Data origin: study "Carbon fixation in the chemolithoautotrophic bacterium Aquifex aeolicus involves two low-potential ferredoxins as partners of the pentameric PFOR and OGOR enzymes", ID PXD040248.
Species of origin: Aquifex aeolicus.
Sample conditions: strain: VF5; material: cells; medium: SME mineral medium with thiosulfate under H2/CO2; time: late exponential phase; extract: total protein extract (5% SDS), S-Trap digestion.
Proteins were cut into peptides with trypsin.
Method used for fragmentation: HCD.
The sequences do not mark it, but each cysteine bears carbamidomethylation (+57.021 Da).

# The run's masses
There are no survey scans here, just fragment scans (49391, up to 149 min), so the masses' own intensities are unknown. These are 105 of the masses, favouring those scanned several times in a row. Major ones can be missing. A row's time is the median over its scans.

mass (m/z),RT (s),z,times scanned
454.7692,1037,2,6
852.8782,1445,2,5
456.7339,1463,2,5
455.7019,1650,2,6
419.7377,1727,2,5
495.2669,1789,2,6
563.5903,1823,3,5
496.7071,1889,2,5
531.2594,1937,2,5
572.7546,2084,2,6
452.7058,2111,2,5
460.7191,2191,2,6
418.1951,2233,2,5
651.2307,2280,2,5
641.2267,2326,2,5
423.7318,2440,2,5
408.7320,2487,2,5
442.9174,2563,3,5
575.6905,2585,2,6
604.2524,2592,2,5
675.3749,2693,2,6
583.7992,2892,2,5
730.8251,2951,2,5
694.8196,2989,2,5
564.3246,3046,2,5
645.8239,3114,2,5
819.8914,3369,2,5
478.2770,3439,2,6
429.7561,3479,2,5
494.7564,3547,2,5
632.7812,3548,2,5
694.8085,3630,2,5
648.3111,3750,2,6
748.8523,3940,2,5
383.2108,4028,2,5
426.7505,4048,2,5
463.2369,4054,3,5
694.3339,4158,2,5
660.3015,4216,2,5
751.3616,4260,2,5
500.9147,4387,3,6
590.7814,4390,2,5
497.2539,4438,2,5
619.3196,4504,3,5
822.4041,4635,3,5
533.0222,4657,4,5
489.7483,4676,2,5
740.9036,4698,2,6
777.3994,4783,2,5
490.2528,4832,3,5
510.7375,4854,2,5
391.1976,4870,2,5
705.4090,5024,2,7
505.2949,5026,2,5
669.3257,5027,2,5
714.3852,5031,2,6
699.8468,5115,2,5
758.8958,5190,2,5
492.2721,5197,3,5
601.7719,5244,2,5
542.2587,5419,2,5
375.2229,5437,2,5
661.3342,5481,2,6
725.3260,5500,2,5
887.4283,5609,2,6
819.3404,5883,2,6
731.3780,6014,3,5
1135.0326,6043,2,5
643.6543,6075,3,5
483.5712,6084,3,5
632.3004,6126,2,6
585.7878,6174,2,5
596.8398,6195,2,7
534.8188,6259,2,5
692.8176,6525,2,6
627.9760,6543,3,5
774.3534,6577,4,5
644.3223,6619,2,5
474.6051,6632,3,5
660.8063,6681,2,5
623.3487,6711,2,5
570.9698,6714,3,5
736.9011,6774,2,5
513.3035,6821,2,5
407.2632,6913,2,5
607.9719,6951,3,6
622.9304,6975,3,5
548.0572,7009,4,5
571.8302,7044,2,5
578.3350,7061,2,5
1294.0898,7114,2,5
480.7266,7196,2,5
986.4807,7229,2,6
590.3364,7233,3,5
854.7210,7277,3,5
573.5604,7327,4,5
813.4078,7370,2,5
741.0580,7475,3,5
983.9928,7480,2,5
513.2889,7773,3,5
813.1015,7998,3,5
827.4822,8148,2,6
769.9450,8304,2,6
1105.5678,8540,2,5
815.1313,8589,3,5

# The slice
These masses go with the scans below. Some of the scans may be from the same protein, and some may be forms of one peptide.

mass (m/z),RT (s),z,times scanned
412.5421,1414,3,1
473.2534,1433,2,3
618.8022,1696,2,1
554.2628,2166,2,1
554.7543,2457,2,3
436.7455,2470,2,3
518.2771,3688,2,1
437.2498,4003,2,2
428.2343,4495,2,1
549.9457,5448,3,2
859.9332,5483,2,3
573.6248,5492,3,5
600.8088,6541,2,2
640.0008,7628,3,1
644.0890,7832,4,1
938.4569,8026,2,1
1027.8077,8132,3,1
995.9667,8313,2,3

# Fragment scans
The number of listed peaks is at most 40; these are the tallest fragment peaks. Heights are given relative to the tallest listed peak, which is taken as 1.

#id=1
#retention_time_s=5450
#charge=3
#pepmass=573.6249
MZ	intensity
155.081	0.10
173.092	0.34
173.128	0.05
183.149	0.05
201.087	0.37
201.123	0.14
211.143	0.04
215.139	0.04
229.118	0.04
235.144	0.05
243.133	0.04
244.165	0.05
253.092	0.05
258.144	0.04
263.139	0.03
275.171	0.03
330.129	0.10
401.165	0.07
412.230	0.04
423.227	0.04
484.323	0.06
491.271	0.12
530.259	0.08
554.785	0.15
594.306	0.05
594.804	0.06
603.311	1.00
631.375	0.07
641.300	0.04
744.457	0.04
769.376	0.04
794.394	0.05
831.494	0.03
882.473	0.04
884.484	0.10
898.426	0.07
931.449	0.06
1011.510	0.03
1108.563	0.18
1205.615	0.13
Proposed sequence: AEEALPPLDEELHQK (99%)
Peak labels: 173.092 = a2 | 183.149 = int(LP-CO) | 201.087 = b2 | 201.123 = int(LD-CO) | 211.143 = int(LP) | 215.139 = int(EL-CO) | 229.118 = int(LD) | 243.133 = int(EL) | 258.144 = y2-NH3 | 275.171 = y2 | 330.129 = b3 | 401.165 = b4 | 412.230 = y3 | 423.227 = int(PPLD) | 554.785 = y9++ | 594.306 = y10-H2O++ | 594.804 = y10-H2O++ isotope | 603.311 = y10++ | 898.426 = y7 | 1011.510 = y8 | 1108.563 = y9 | 1205.615 = y10

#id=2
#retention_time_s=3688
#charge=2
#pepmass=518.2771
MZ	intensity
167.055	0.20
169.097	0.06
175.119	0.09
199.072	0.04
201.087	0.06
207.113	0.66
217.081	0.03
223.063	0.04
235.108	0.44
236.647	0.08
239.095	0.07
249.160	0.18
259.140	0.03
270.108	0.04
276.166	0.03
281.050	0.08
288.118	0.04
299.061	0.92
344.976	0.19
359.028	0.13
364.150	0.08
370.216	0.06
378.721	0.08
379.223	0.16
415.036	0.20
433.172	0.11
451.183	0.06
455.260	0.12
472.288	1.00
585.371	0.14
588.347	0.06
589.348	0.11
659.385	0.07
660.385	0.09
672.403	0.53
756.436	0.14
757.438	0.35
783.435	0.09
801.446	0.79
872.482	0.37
Proposed sequence: YAESIPVTR (99%)
Peak labels: 175.119 = y1 | 199.072 = int(ES-H2O) | 201.087 = int(AE) | 207.113 = a2 | 217.081 = int(ES) | 235.108 = b2 | 236.647 = y4++ | 259.140 = y2-NH3 | 270.108 = int(AES-H2O) | 276.166 = y2 | 288.118 = int(AES) | 364.150 = b3 | 433.172 = b4-H2O | 451.183 = b4 | 455.260 = y4-NH3 | 472.288 = y4 | 585.371 = y5 | 672.403 = y6 | 783.435 = y7-H2O | 801.446 = y7 | 872.482 = y8

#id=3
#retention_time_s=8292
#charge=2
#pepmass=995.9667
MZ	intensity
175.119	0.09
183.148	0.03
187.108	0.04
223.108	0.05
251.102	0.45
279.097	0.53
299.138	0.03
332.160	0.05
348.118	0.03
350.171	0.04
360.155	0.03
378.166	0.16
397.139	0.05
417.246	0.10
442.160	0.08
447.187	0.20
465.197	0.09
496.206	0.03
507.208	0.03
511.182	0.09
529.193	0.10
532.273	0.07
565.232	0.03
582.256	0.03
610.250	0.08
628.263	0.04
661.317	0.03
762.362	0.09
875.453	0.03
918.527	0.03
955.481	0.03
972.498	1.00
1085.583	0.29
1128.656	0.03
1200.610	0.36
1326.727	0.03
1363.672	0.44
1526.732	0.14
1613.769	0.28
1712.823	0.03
Proposed sequence: DYVSYYDLPITEDLER (99%)
Peak labels: 175.119 = y1 | 187.108 = int(VS) | 251.102 = a2 | 279.097 = b2 | 350.171 = a3 | 360.155 = b3-H2O | 378.166 = b3 | 417.246 = y3 | 442.160 = int(YYD) | 447.187 = b4-H2O | 465.197 = b4 | 529.193 = int(SYYD) | 532.273 = y4 | 610.250 = b5-H2O | 628.263 = b5 | 661.317 = y5 | 762.362 = y6 | 875.453 = y7 | 955.481 = y8-NH3 | 972.498 = y8 | 1085.583 = y9 | 1200.610 = y10 | 1363.672 = y11 | 1526.732 = y12 | 1613.769 = y13 | 1712.823 = y14

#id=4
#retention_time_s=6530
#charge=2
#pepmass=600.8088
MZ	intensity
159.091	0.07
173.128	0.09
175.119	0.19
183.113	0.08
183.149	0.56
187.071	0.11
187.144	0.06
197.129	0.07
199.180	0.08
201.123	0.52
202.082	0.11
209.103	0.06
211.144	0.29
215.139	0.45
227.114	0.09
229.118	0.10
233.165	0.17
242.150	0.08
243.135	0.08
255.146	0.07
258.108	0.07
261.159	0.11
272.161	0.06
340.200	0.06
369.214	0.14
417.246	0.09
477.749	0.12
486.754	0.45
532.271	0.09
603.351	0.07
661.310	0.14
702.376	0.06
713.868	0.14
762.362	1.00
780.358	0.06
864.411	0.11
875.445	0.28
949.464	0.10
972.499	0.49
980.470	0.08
Against scan 3, this peptide measures about 790.32 Da lighter. Shared peaks include that scan's y1, y3, y4, y5, y6, y7 and y8.
Proposed sequence: DLPITEDLER (99%)
Peak labels: 175.119 = y1 | 183.149 = int(LP-CO) | 187.144 = int(IT-CO) | 197.129 = int(IT-H2O) | 201.123 = a2 | 211.144 = int(LP) | 215.139 = int(IT) | 229.118 = b2 | 243.135 = int(LE) | 417.246 = y3 | 477.749 = y8-H2O++ | 486.754 = y8++ | 532.271 = y4 | 661.310 = y5 | 762.362 = y6 | 875.445 = y7 | 972.499 = y8

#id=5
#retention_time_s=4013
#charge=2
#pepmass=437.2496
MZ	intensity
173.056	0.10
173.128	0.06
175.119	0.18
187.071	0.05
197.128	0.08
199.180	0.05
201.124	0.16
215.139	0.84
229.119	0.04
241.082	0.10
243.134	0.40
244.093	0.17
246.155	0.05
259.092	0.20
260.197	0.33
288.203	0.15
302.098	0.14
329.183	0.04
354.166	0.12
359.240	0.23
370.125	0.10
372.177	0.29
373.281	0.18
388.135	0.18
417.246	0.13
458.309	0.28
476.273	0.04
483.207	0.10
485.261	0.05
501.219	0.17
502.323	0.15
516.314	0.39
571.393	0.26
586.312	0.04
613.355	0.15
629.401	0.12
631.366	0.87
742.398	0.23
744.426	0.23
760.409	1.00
Proposed sequence: LEEELLK (99%)
Peak labels: 215.139 = a2 | 241.082 = int(EE-H2O) | 243.134 = b2 | 259.092 = int(EE) | 260.197 = y2 | 354.166 = b3-H2O | 370.125 = int(EEE-H2O) | 372.177 = b3 | 373.281 = y3 | 388.135 = int(EEE) | 483.207 = b4-H2O | 485.261 = int(EELL) | 501.219 = b4 | 502.323 = y4 | 613.355 = y5-H2O | 631.366 = y5 | 742.398 = y6-H2O | 760.409 = y6
Further peaks fit a co-eluting peptide: GADIVELR, 2+, precursor 436.75. Ions: 175.119 = y1 | 244.093 = b3 | 288.203 = y2 | 417.246 = y3 | 516.314 = y4 | 629.401 = y5 | 744.426 = y6

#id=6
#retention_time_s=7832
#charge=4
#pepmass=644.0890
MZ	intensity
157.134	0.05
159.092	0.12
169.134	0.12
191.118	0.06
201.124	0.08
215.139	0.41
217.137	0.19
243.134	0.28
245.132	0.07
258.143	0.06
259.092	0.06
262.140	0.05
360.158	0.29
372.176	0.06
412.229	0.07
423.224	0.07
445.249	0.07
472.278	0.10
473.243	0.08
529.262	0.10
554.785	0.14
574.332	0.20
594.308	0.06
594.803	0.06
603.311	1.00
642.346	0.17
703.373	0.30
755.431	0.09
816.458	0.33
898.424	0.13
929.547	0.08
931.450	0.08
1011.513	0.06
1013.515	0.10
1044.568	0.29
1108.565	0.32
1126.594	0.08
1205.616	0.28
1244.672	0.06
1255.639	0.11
Against scan 1, the neutral mass is about 854.47 Da heavier. Recurring here: scan 1's y3, y7, y8, y9, y9++, y10 and y10++. Shifted by that mass: that scan's b4 to 1255.639 (b11 here).
Proposed sequence: LEEELLKAEEALPPLDEELHQK (90%)
Peak labels: 215.139 = a2 | 243.134 = b2 | 258.143 = y2-NH3 | 259.092 = int(EE) | 372.176 = b3 | 412.229 = y3 | 423.224 = int(PPLD) | 554.785 = y9++ | 594.308 = y10-H2O++ | 594.803 = y10-NH3++ | 603.311 = y10++ | 898.424 = y7 | 1011.513 = y8 | 1108.565 = y9 | 1205.616 = y10 | 1255.639 = b11
Further peaks fit a co-eluting peptide: IMDIIEGITGAR, 2+, precursor 644.85. Ions: 245.132 = b2 | 360.158 = b3 | 473.243 = b4 | 574.332 = y6 | 703.373 = y7 | 816.458 = y8 | 929.547 = y9 | 1044.568 = y10

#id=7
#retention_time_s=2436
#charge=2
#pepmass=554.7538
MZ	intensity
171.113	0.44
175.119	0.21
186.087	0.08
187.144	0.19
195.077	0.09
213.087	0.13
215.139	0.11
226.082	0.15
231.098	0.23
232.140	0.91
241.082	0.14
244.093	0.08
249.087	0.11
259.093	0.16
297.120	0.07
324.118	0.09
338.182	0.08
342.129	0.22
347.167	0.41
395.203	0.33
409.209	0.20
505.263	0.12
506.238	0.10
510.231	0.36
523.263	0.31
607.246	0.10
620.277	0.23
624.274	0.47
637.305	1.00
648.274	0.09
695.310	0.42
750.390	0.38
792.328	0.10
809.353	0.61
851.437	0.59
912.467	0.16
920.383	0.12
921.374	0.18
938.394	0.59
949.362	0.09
Proposed sequence: GIENANYN[+0.9840]GR (99%)
Peak labels: 171.113 = b2 | 175.119 = y1 | 186.087 = int(NA) | 226.082 = int(EN-H2O) | 232.140 = y2 | 244.093 = int(EN) | 347.167 = y3 | 510.231 = y4 | 607.246 = y5-NH3 | 624.274 = y5 | 695.310 = y6 | 792.328 = y7-NH3 | 809.353 = y7 | 920.383 = y8-H2O | 921.374 = y8-NH3 | 938.394 = y8

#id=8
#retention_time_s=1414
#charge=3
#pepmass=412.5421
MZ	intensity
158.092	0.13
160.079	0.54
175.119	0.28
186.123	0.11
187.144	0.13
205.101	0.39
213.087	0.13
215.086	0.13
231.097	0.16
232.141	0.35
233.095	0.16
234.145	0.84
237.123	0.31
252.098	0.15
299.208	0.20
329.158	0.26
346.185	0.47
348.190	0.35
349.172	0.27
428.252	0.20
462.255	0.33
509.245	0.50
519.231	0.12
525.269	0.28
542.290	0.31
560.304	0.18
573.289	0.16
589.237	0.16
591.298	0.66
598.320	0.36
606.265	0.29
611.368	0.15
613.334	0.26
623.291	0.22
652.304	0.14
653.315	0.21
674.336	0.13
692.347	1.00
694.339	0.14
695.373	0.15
Proposed sequence: KGIENANYNGR (99%)
Peak labels: 158.092 = y1-NH3 | 175.119 = y1 | 186.123 = b2 | 232.141 = y2 | 299.208 = b3 | 329.158 = y3-NH3 | 346.185 = y3 | 428.252 = b4 | 509.245 = y4 | 525.269 = b5-NH3 | 542.290 = b5 | 606.265 = y5-NH3 | 613.334 = b6 | 623.291 = y5 | 694.339 = y6

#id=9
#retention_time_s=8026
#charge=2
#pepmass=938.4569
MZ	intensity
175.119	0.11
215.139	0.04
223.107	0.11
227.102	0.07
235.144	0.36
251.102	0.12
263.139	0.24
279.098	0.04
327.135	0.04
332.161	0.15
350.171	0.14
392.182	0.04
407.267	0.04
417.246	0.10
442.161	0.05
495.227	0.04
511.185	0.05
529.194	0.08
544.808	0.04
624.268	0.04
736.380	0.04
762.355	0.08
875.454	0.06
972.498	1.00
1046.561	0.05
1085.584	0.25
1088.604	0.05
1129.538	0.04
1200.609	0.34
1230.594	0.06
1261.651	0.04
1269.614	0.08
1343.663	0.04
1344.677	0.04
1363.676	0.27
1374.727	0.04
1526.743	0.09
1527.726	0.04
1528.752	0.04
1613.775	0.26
Against scan 3, the neutral mass is about 115.02 Da lighter. Shared peaks include scan 3's y6, y7, y8, y9, y10, y11, y12 and y13. Shifted by that mass: scan 3's b3 to 263.139 (b2 here), b4 to 350.171 (b3 here).
Proposed sequence: YVSYYDLPITEDLER (99%)
Peak labels: 175.119 = y1 | 215.139 = int(IT) | 223.107 = int(SY-CO) | 235.144 = a2 | 251.102 = int(SY) | 263.139 = b2 | 279.098 = int(YD) | 327.135 = int(YY) | 332.161 = b3-H2O | 350.171 = b3 | 392.182 = int(YDL) | 417.246 = y3 | 442.161 = int(YYD) | 495.227 = b4-H2O | 529.194 = int(SYYD) | 762.355 = y6 | 875.454 = y7 | 972.498 = y8 | 1085.584 = y9 | 1200.609 = y10 | 1363.676 = y11 | 1526.743 = y12 | 1613.775 = y13

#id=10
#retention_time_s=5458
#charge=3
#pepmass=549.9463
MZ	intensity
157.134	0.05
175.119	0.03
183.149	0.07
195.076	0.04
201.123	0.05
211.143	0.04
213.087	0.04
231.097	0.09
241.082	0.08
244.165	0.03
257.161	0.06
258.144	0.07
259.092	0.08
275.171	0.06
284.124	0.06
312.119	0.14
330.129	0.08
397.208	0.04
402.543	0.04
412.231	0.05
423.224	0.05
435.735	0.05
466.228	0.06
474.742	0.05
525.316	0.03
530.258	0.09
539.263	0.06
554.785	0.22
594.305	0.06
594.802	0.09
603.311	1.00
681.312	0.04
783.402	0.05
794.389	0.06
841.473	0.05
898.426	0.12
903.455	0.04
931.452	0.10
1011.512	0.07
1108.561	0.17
Against scan 1, the neutral mass is about 71.04 Da lighter. Recurring here: that scan's y2, y3, y7, y8, y9, y9++ and y10++. Shifted by that mass: that scan's b3 to 259.092 (b2 here), b4 to 330.129 (b3 here).
Proposed sequence: EEALPPLDEELHQK (99%)
Peak labels: 183.149 = int(LP-CO) | 211.143 = int(LP) | 231.097 = a2 | 241.082 = b2-H2O | 257.161 = y2-H2O | 258.144 = y2-NH3 | 259.092 = b2 | 275.171 = y2 | 312.119 = b3-H2O | 330.129 = b3 | 412.231 = y3 | 423.224 = int(PPLD) | 525.316 = y4 | 554.785 = y9++ | 594.305 = y10-H2O++ | 594.802 = y10-NH3++ | 603.311 = y10++ | 681.312 = int(PPLDEE) | 783.402 = y6 | 898.426 = y7 | 1011.512 = y8 | 1108.561 = y9

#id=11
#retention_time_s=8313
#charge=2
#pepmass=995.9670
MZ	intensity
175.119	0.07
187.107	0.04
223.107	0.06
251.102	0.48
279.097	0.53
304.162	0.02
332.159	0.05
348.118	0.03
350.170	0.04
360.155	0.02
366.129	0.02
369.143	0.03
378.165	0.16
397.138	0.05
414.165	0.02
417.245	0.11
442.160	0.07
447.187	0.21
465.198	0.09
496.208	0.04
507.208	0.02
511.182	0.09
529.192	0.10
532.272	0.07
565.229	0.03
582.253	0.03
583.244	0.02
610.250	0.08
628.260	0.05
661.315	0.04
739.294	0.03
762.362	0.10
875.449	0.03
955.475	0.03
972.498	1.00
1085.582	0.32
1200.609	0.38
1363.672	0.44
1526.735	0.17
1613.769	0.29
Same precursor as scan 3 and at about the same time. Recurring here: that scan's y6, y7, y8, y9, y10, y11, y12 and y13.
Proposed sequence: DYVSYYDLPITEDLER (99%)
Peak labels: 175.119 = y1 | 187.107 = int(VS) | 251.102 = a2 | 279.097 = b2 | 304.162 = y2 | 350.170 = a3 | 360.155 = b3-H2O | 378.165 = b3 | 414.165 = int(SYY) | 417.245 = y3 | 442.160 = int(YYD) | 447.187 = b4-H2O | 465.198 = b4 | 529.192 = int(SYYD) | 532.272 = y4 | 610.250 = b5-H2O | 628.260 = b5 | 661.315 = y5 | 762.362 = y6 | 875.449 = y7 | 955.475 = y8-NH3 | 972.498 = y8 | 1085.582 = y9 | 1200.609 = y10 | 1363.672 = y11 | 1526.735 = y12 | 1613.769 = y13

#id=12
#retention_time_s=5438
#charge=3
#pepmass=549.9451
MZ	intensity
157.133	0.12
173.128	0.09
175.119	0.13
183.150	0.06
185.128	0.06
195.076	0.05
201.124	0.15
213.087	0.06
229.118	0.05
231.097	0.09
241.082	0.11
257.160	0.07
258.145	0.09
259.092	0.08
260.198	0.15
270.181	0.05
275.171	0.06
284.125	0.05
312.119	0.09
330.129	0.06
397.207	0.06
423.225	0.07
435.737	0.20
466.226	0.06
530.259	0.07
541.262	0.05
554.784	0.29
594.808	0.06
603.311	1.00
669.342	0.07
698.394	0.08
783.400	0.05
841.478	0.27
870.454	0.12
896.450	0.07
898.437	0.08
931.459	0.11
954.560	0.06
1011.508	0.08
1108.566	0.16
The same precursor as scan 10 and at about the same time. The peaks in common include scan 10's b2, b3, y2, y6, y8, y9, y9++ and y10++.
Proposed sequence: EEALPPLDEELHQK (99%)
Peak labels: 157.133 = int(AL-CO) | 185.128 = int(AL) | 201.124 = int(LD-CO) | 229.118 = int(LD) | 231.097 = a2 | 241.082 = b2-H2O | 257.160 = y2-H2O | 258.145 = y2-NH3 | 259.092 = b2 | 275.171 = y2 | 312.119 = b3-H2O | 330.129 = b3 | 423.225 = int(PPLD) | 554.784 = y9++ | 603.311 = y10++ | 783.400 = y6 | 1011.508 = y8 | 1108.566 = y9

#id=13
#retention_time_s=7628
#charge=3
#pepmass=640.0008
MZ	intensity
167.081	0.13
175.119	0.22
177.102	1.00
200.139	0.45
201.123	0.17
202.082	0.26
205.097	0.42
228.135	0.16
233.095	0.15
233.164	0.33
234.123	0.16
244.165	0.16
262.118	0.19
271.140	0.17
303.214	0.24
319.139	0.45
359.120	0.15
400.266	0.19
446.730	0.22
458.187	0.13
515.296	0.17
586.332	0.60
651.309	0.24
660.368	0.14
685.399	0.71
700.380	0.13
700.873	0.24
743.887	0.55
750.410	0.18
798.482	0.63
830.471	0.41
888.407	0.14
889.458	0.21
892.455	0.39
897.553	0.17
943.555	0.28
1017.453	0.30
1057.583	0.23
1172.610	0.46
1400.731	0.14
Proposed sequence: GFNISNIDCVIVADRPK (99%)
Peak labels: 177.102 = a2 | 200.139 = int(NI-CO) | 201.123 = int(IS) | 202.082 = int(SN) | 205.097 = b2 | 228.135 = int(NI) | 234.123 = int(FN-CO) | 244.165 = y2 | 262.118 = int(FN) | 319.139 = b3 | 400.266 = y3 | 515.296 = y4 | 586.332 = y5 | 685.399 = y6 | 743.887 = y13++ | 798.482 = y7 | 897.553 = y8 | 1057.583 = y9 | 1172.610 = y10

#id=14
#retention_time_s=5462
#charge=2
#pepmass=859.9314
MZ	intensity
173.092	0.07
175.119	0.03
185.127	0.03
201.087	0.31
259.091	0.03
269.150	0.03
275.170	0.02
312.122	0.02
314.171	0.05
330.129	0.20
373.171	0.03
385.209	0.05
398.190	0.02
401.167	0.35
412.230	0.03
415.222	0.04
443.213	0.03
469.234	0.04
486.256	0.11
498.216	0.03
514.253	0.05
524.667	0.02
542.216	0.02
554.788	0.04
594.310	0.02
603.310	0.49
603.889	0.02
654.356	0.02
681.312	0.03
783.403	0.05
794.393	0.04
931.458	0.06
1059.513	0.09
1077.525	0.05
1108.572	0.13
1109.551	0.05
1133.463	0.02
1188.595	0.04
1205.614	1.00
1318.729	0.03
Same neutral mass as scan 1, at another charge and at about the same time. The peaks in common include scan 1's b3, b4, y2, y3, y9, y9++, y10 and y10++.
Proposed sequence: AEEALPPLDEELHQK (99%)
Peak labels: 173.092 = a2 | 185.127 = int(AL) | 201.087 = b2 | 259.091 = int(EE) | 275.170 = y2 | 312.122 = b3-H2O | 314.171 = int(EAL) | 330.129 = b3 | 373.171 = a4 | 401.167 = b4 | 412.230 = y3 | 443.213 = int(EEAL) | 486.256 = a5 | 514.253 = b5 | 554.788 = y9++ | 594.310 = y10-H2O++ | 603.310 = y10++ | 654.356 = y5 | 681.312 = int(PPLDEE) | 783.403 = y6 | 1108.572 = y9 | 1188.595 = y10-NH3 | 1205.614 = y10

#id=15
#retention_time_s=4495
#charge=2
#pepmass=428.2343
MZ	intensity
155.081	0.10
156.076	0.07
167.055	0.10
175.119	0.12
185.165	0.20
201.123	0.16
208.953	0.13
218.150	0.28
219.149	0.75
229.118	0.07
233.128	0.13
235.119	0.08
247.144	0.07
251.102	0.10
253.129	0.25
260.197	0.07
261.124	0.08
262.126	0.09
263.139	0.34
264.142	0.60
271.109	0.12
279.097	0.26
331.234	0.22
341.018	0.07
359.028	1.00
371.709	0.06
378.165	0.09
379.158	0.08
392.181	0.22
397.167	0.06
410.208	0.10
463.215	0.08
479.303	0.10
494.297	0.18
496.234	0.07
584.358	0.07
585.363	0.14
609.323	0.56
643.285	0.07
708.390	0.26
Proposed sequence: FVDYLAK (99%)
Peak labels: 201.123 = y2-NH3 | 218.150 = y2 | 219.149 = a2 | 247.144 = b2 | 331.234 = y3 | 378.165 = int(VDY) | 392.181 = int(DYL) | 463.215 = int(DYLA) | 494.297 = y4 | 609.323 = y5 | 708.390 = y6

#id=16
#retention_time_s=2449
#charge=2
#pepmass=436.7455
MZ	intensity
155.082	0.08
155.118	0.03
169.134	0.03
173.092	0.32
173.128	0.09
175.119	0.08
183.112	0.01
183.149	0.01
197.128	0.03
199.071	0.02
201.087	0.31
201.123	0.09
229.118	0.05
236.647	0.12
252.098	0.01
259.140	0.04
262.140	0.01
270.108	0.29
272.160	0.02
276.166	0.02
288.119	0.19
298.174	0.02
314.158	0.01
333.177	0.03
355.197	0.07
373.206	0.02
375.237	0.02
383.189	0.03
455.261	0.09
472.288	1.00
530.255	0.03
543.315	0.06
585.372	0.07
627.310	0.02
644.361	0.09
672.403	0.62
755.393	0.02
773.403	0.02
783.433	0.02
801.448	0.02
Compared with scan 2, this peptide measures about 163.06 Da lighter. Recurring here: that scan's y1, y2, y4, y4++, y5, y6 and y7. Shifted by that mass: scan 2's b3 to 201.087 (b2 here), b4 to 288.119 (b3 here).
Proposed sequence: AESIPVTR (99%)
Peak labels: 169.134 = int(PV-CO) | 173.092 = a2 | 173.128 = int(SI-CO) | 175.119 = y1 | 183.112 = int(SI-H2O) | 197.128 = int(PV) | 201.087 = b2 | 201.123 = int(SI) | 236.647 = y4++ | 259.140 = y2-NH3 | 270.108 = b3-H2O | 276.166 = y2 | 288.119 = b3 | 298.174 = int(SIP) | 375.237 = y3 | 383.189 = b4-H2O | 455.261 = y4-NH3 | 472.288 = y4 | 585.372 = y5 | 672.403 = y6 | 783.433 = y7-H2O | 801.448 = y7

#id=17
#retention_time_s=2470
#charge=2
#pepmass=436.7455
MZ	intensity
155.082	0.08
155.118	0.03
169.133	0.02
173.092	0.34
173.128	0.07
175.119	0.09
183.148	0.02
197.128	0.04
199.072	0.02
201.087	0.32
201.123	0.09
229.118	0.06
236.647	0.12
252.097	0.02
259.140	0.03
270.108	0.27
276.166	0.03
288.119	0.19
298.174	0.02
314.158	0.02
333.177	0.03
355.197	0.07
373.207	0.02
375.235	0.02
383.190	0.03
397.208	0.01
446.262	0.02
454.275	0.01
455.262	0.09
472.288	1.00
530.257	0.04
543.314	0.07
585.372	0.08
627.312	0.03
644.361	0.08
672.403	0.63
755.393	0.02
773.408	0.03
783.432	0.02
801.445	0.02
Same precursor as scan 16 and at about the same time. Shared peaks include scan 16's y1, y2, y3, y4, y4++, y5, y6 and y7.
Proposed sequence: AESIPVTR (99%)
Peak labels: 169.133 = int(PV-CO) | 173.092 = a2 | 173.128 = int(SI-CO) | 175.119 = y1 | 197.128 = int(PV) | 201.087 = b2 | 201.123 = int(SI) | 236.647 = y4++ | 259.140 = y2-NH3 | 270.108 = b3-H2O | 276.166 = y2 | 288.119 = b3 | 298.174 = int(SIP) | 375.235 = y3 | 383.190 = b4-H2O | 454.275 = y4-H2O | 455.262 = y4-NH3 | 472.288 = y4 | 585.372 = y5 | 672.403 = y6 | 783.432 = y7-H2O | 801.445 = y7

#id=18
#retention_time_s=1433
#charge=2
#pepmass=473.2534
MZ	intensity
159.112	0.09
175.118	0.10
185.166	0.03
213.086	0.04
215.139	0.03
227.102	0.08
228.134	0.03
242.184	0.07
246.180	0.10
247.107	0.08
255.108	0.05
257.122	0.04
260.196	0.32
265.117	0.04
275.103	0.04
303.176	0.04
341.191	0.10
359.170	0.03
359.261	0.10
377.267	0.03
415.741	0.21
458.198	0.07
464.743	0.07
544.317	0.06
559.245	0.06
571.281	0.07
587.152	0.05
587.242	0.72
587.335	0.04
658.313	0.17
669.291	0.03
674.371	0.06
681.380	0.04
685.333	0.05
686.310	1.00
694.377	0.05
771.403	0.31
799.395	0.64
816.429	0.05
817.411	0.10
Proposed sequence: DRGEEVLK (99%)
Peak labels: 242.184 = y2-H2O | 255.108 = b2-NH3 | 260.196 = y2 | 359.261 = y3 | 415.741 = y7++ | 458.198 = b4 | 464.743 = precursor-NH3++ | 559.245 = a5 | 587.242 = b5 | 658.313 = a6 | 674.371 = y6 | 686.310 = b6 | 771.403 = a7 | 799.395 = b7

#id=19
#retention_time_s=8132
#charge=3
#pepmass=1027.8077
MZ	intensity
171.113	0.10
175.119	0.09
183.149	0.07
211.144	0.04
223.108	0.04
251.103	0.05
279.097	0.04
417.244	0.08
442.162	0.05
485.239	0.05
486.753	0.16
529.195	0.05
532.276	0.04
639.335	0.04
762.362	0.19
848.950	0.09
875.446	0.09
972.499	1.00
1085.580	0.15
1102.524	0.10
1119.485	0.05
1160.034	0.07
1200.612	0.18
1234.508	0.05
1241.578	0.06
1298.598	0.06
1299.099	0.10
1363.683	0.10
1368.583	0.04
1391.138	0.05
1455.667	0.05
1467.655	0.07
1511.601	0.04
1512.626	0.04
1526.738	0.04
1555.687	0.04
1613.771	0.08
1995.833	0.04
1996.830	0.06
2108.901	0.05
Proposed sequence: GIENANYN[+0.9840]GRDYVSYYDLPITEDLER at M+1 (90%)
Peak labels: 171.113 = b2 | 175.119 = y1 | 183.149 = int(LP-CO) | 211.144 = int(LP) | 223.108 = int(SY-CO) | 251.103 = int(SY) | 279.097 = int(YN[+0.9840]) | 417.244 = y3 | 442.162 = int(YYD) | 485.239 = b5 | 486.753 = y8++ | 529.195 = int(SYYD) | 532.276 = y4 | 762.362 = y6 | 875.446 = y7 | 972.499 = y8 | 1085.580 = y9 | 1102.524 = y18++ | 1160.034 = b20++ | 1200.612 = y10 | 1241.578 = y20++ | 1298.598 = y21++ | 1299.099 = y21++ isotope | 1363.683 = y11 | 1368.583 = b12 | 1391.138 = y23++ | 1455.667 = y24++ | 1467.655 = b13 | 1526.738 = y12 | 1613.771 = y13 | 1995.833 = b17 | 1996.830 = b17 isotope | 2108.901 = b18

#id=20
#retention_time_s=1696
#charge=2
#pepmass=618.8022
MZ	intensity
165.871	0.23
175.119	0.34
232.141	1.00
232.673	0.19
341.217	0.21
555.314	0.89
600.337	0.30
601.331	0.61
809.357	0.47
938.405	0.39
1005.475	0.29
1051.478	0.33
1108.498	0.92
Relative to scan 7, the neutral mass is about 128.10 Da heavier. Recurring here: scan 7's y1, y2, y7 and y8.
Proposed sequence: KGIENANYN[+0.9840]GR (98%)
Peak labels: 175.119 = y1 | 232.141 = y2 | 809.357 = y7 | 938.405 = y8 | 1005.475 = b9 | 1051.478 = y9 | 1108.498 = y10

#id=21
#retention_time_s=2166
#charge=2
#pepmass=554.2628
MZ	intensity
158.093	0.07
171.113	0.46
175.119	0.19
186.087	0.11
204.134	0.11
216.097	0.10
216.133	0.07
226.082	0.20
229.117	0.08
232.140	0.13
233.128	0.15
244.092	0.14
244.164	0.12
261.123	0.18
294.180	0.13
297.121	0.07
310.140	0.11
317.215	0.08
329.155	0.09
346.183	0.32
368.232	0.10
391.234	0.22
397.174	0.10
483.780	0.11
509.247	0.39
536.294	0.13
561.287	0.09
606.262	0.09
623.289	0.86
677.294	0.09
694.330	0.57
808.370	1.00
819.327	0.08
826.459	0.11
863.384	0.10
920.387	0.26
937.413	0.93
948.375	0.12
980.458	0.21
Relative to scan 7, this peptide measures about 0.98 Da lighter. Recurring here: that scan's b2, y1 and y2. Shifted by that mass: scan 7's y3 to 346.183, y4 to 509.247, y5 to 623.289, y6 to 694.330, y7 to 808.370.
Proposed sequence: GIENANYNGR (99%)
Peak labels: 158.093 = y1-NH3 | 171.113 = b2 | 175.119 = y1 | 186.087 = int(NA) | 216.097 = int(EN-CO) | 226.082 = int(EN-H2O) | 232.140 = y2 | 244.092 = int(EN) | 329.155 = y3-NH3 | 346.183 = y3 | 397.174 = b4-NH3 | 509.247 = y4 | 606.262 = y5-NH3 | 623.289 = y5 | 677.294 = y6-NH3 | 694.330 = y6 | 808.370 = y7 | 920.387 = y8-NH3 | 937.413 = y8

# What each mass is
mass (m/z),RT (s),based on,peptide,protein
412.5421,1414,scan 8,KGIENANYNGR,aq_616
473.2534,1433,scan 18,DRGEEVLK,aq_616
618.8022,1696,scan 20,KGIENANYN[+0.9840]GR,aq_616
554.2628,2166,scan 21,GIENANYNGR,aq_616
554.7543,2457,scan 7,GIENANYN[+0.9840]GR,aq_616
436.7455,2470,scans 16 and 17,AESIPVTR,aq_616
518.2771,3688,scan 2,YAESIPVTR,aq_616
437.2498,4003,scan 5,LEEELLK,aq_616
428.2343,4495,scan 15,FVDYLAK,aq_616
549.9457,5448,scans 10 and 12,EEALPPLDEELHQK,aq_616
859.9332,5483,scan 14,AEEALPPLDEELHQK,aq_616
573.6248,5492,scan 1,AEEALPPLDEELHQK,aq_616
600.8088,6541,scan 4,DLPITEDLER,aq_616
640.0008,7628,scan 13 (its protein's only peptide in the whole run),GFNISNIDCVIVADRPK,ispF (rests on one peptide)
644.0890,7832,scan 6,LEEELLKAEEALPPLDEELHQK,aq_616
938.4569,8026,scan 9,YVSYYDLPITEDLER,aq_616
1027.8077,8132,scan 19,GIENANYN[+0.9840]GRDYVSYYDLPITEDLER at M+1,aq_616
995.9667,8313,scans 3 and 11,DYVSYYDLPITEDLER,aq_616

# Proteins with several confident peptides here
- Scans 1, 2, 3, 4, 5, 6, 7, 8, 9, 10, 11, 12, 14, 15, 16, 17, 18, 19, 20 and 21: 14 peptides of Uncharacterized protein aq_616 (aq_616, O66868). These scans cover residues 55-81, 89-96, 98-126 and 152-160 of its 167 residues.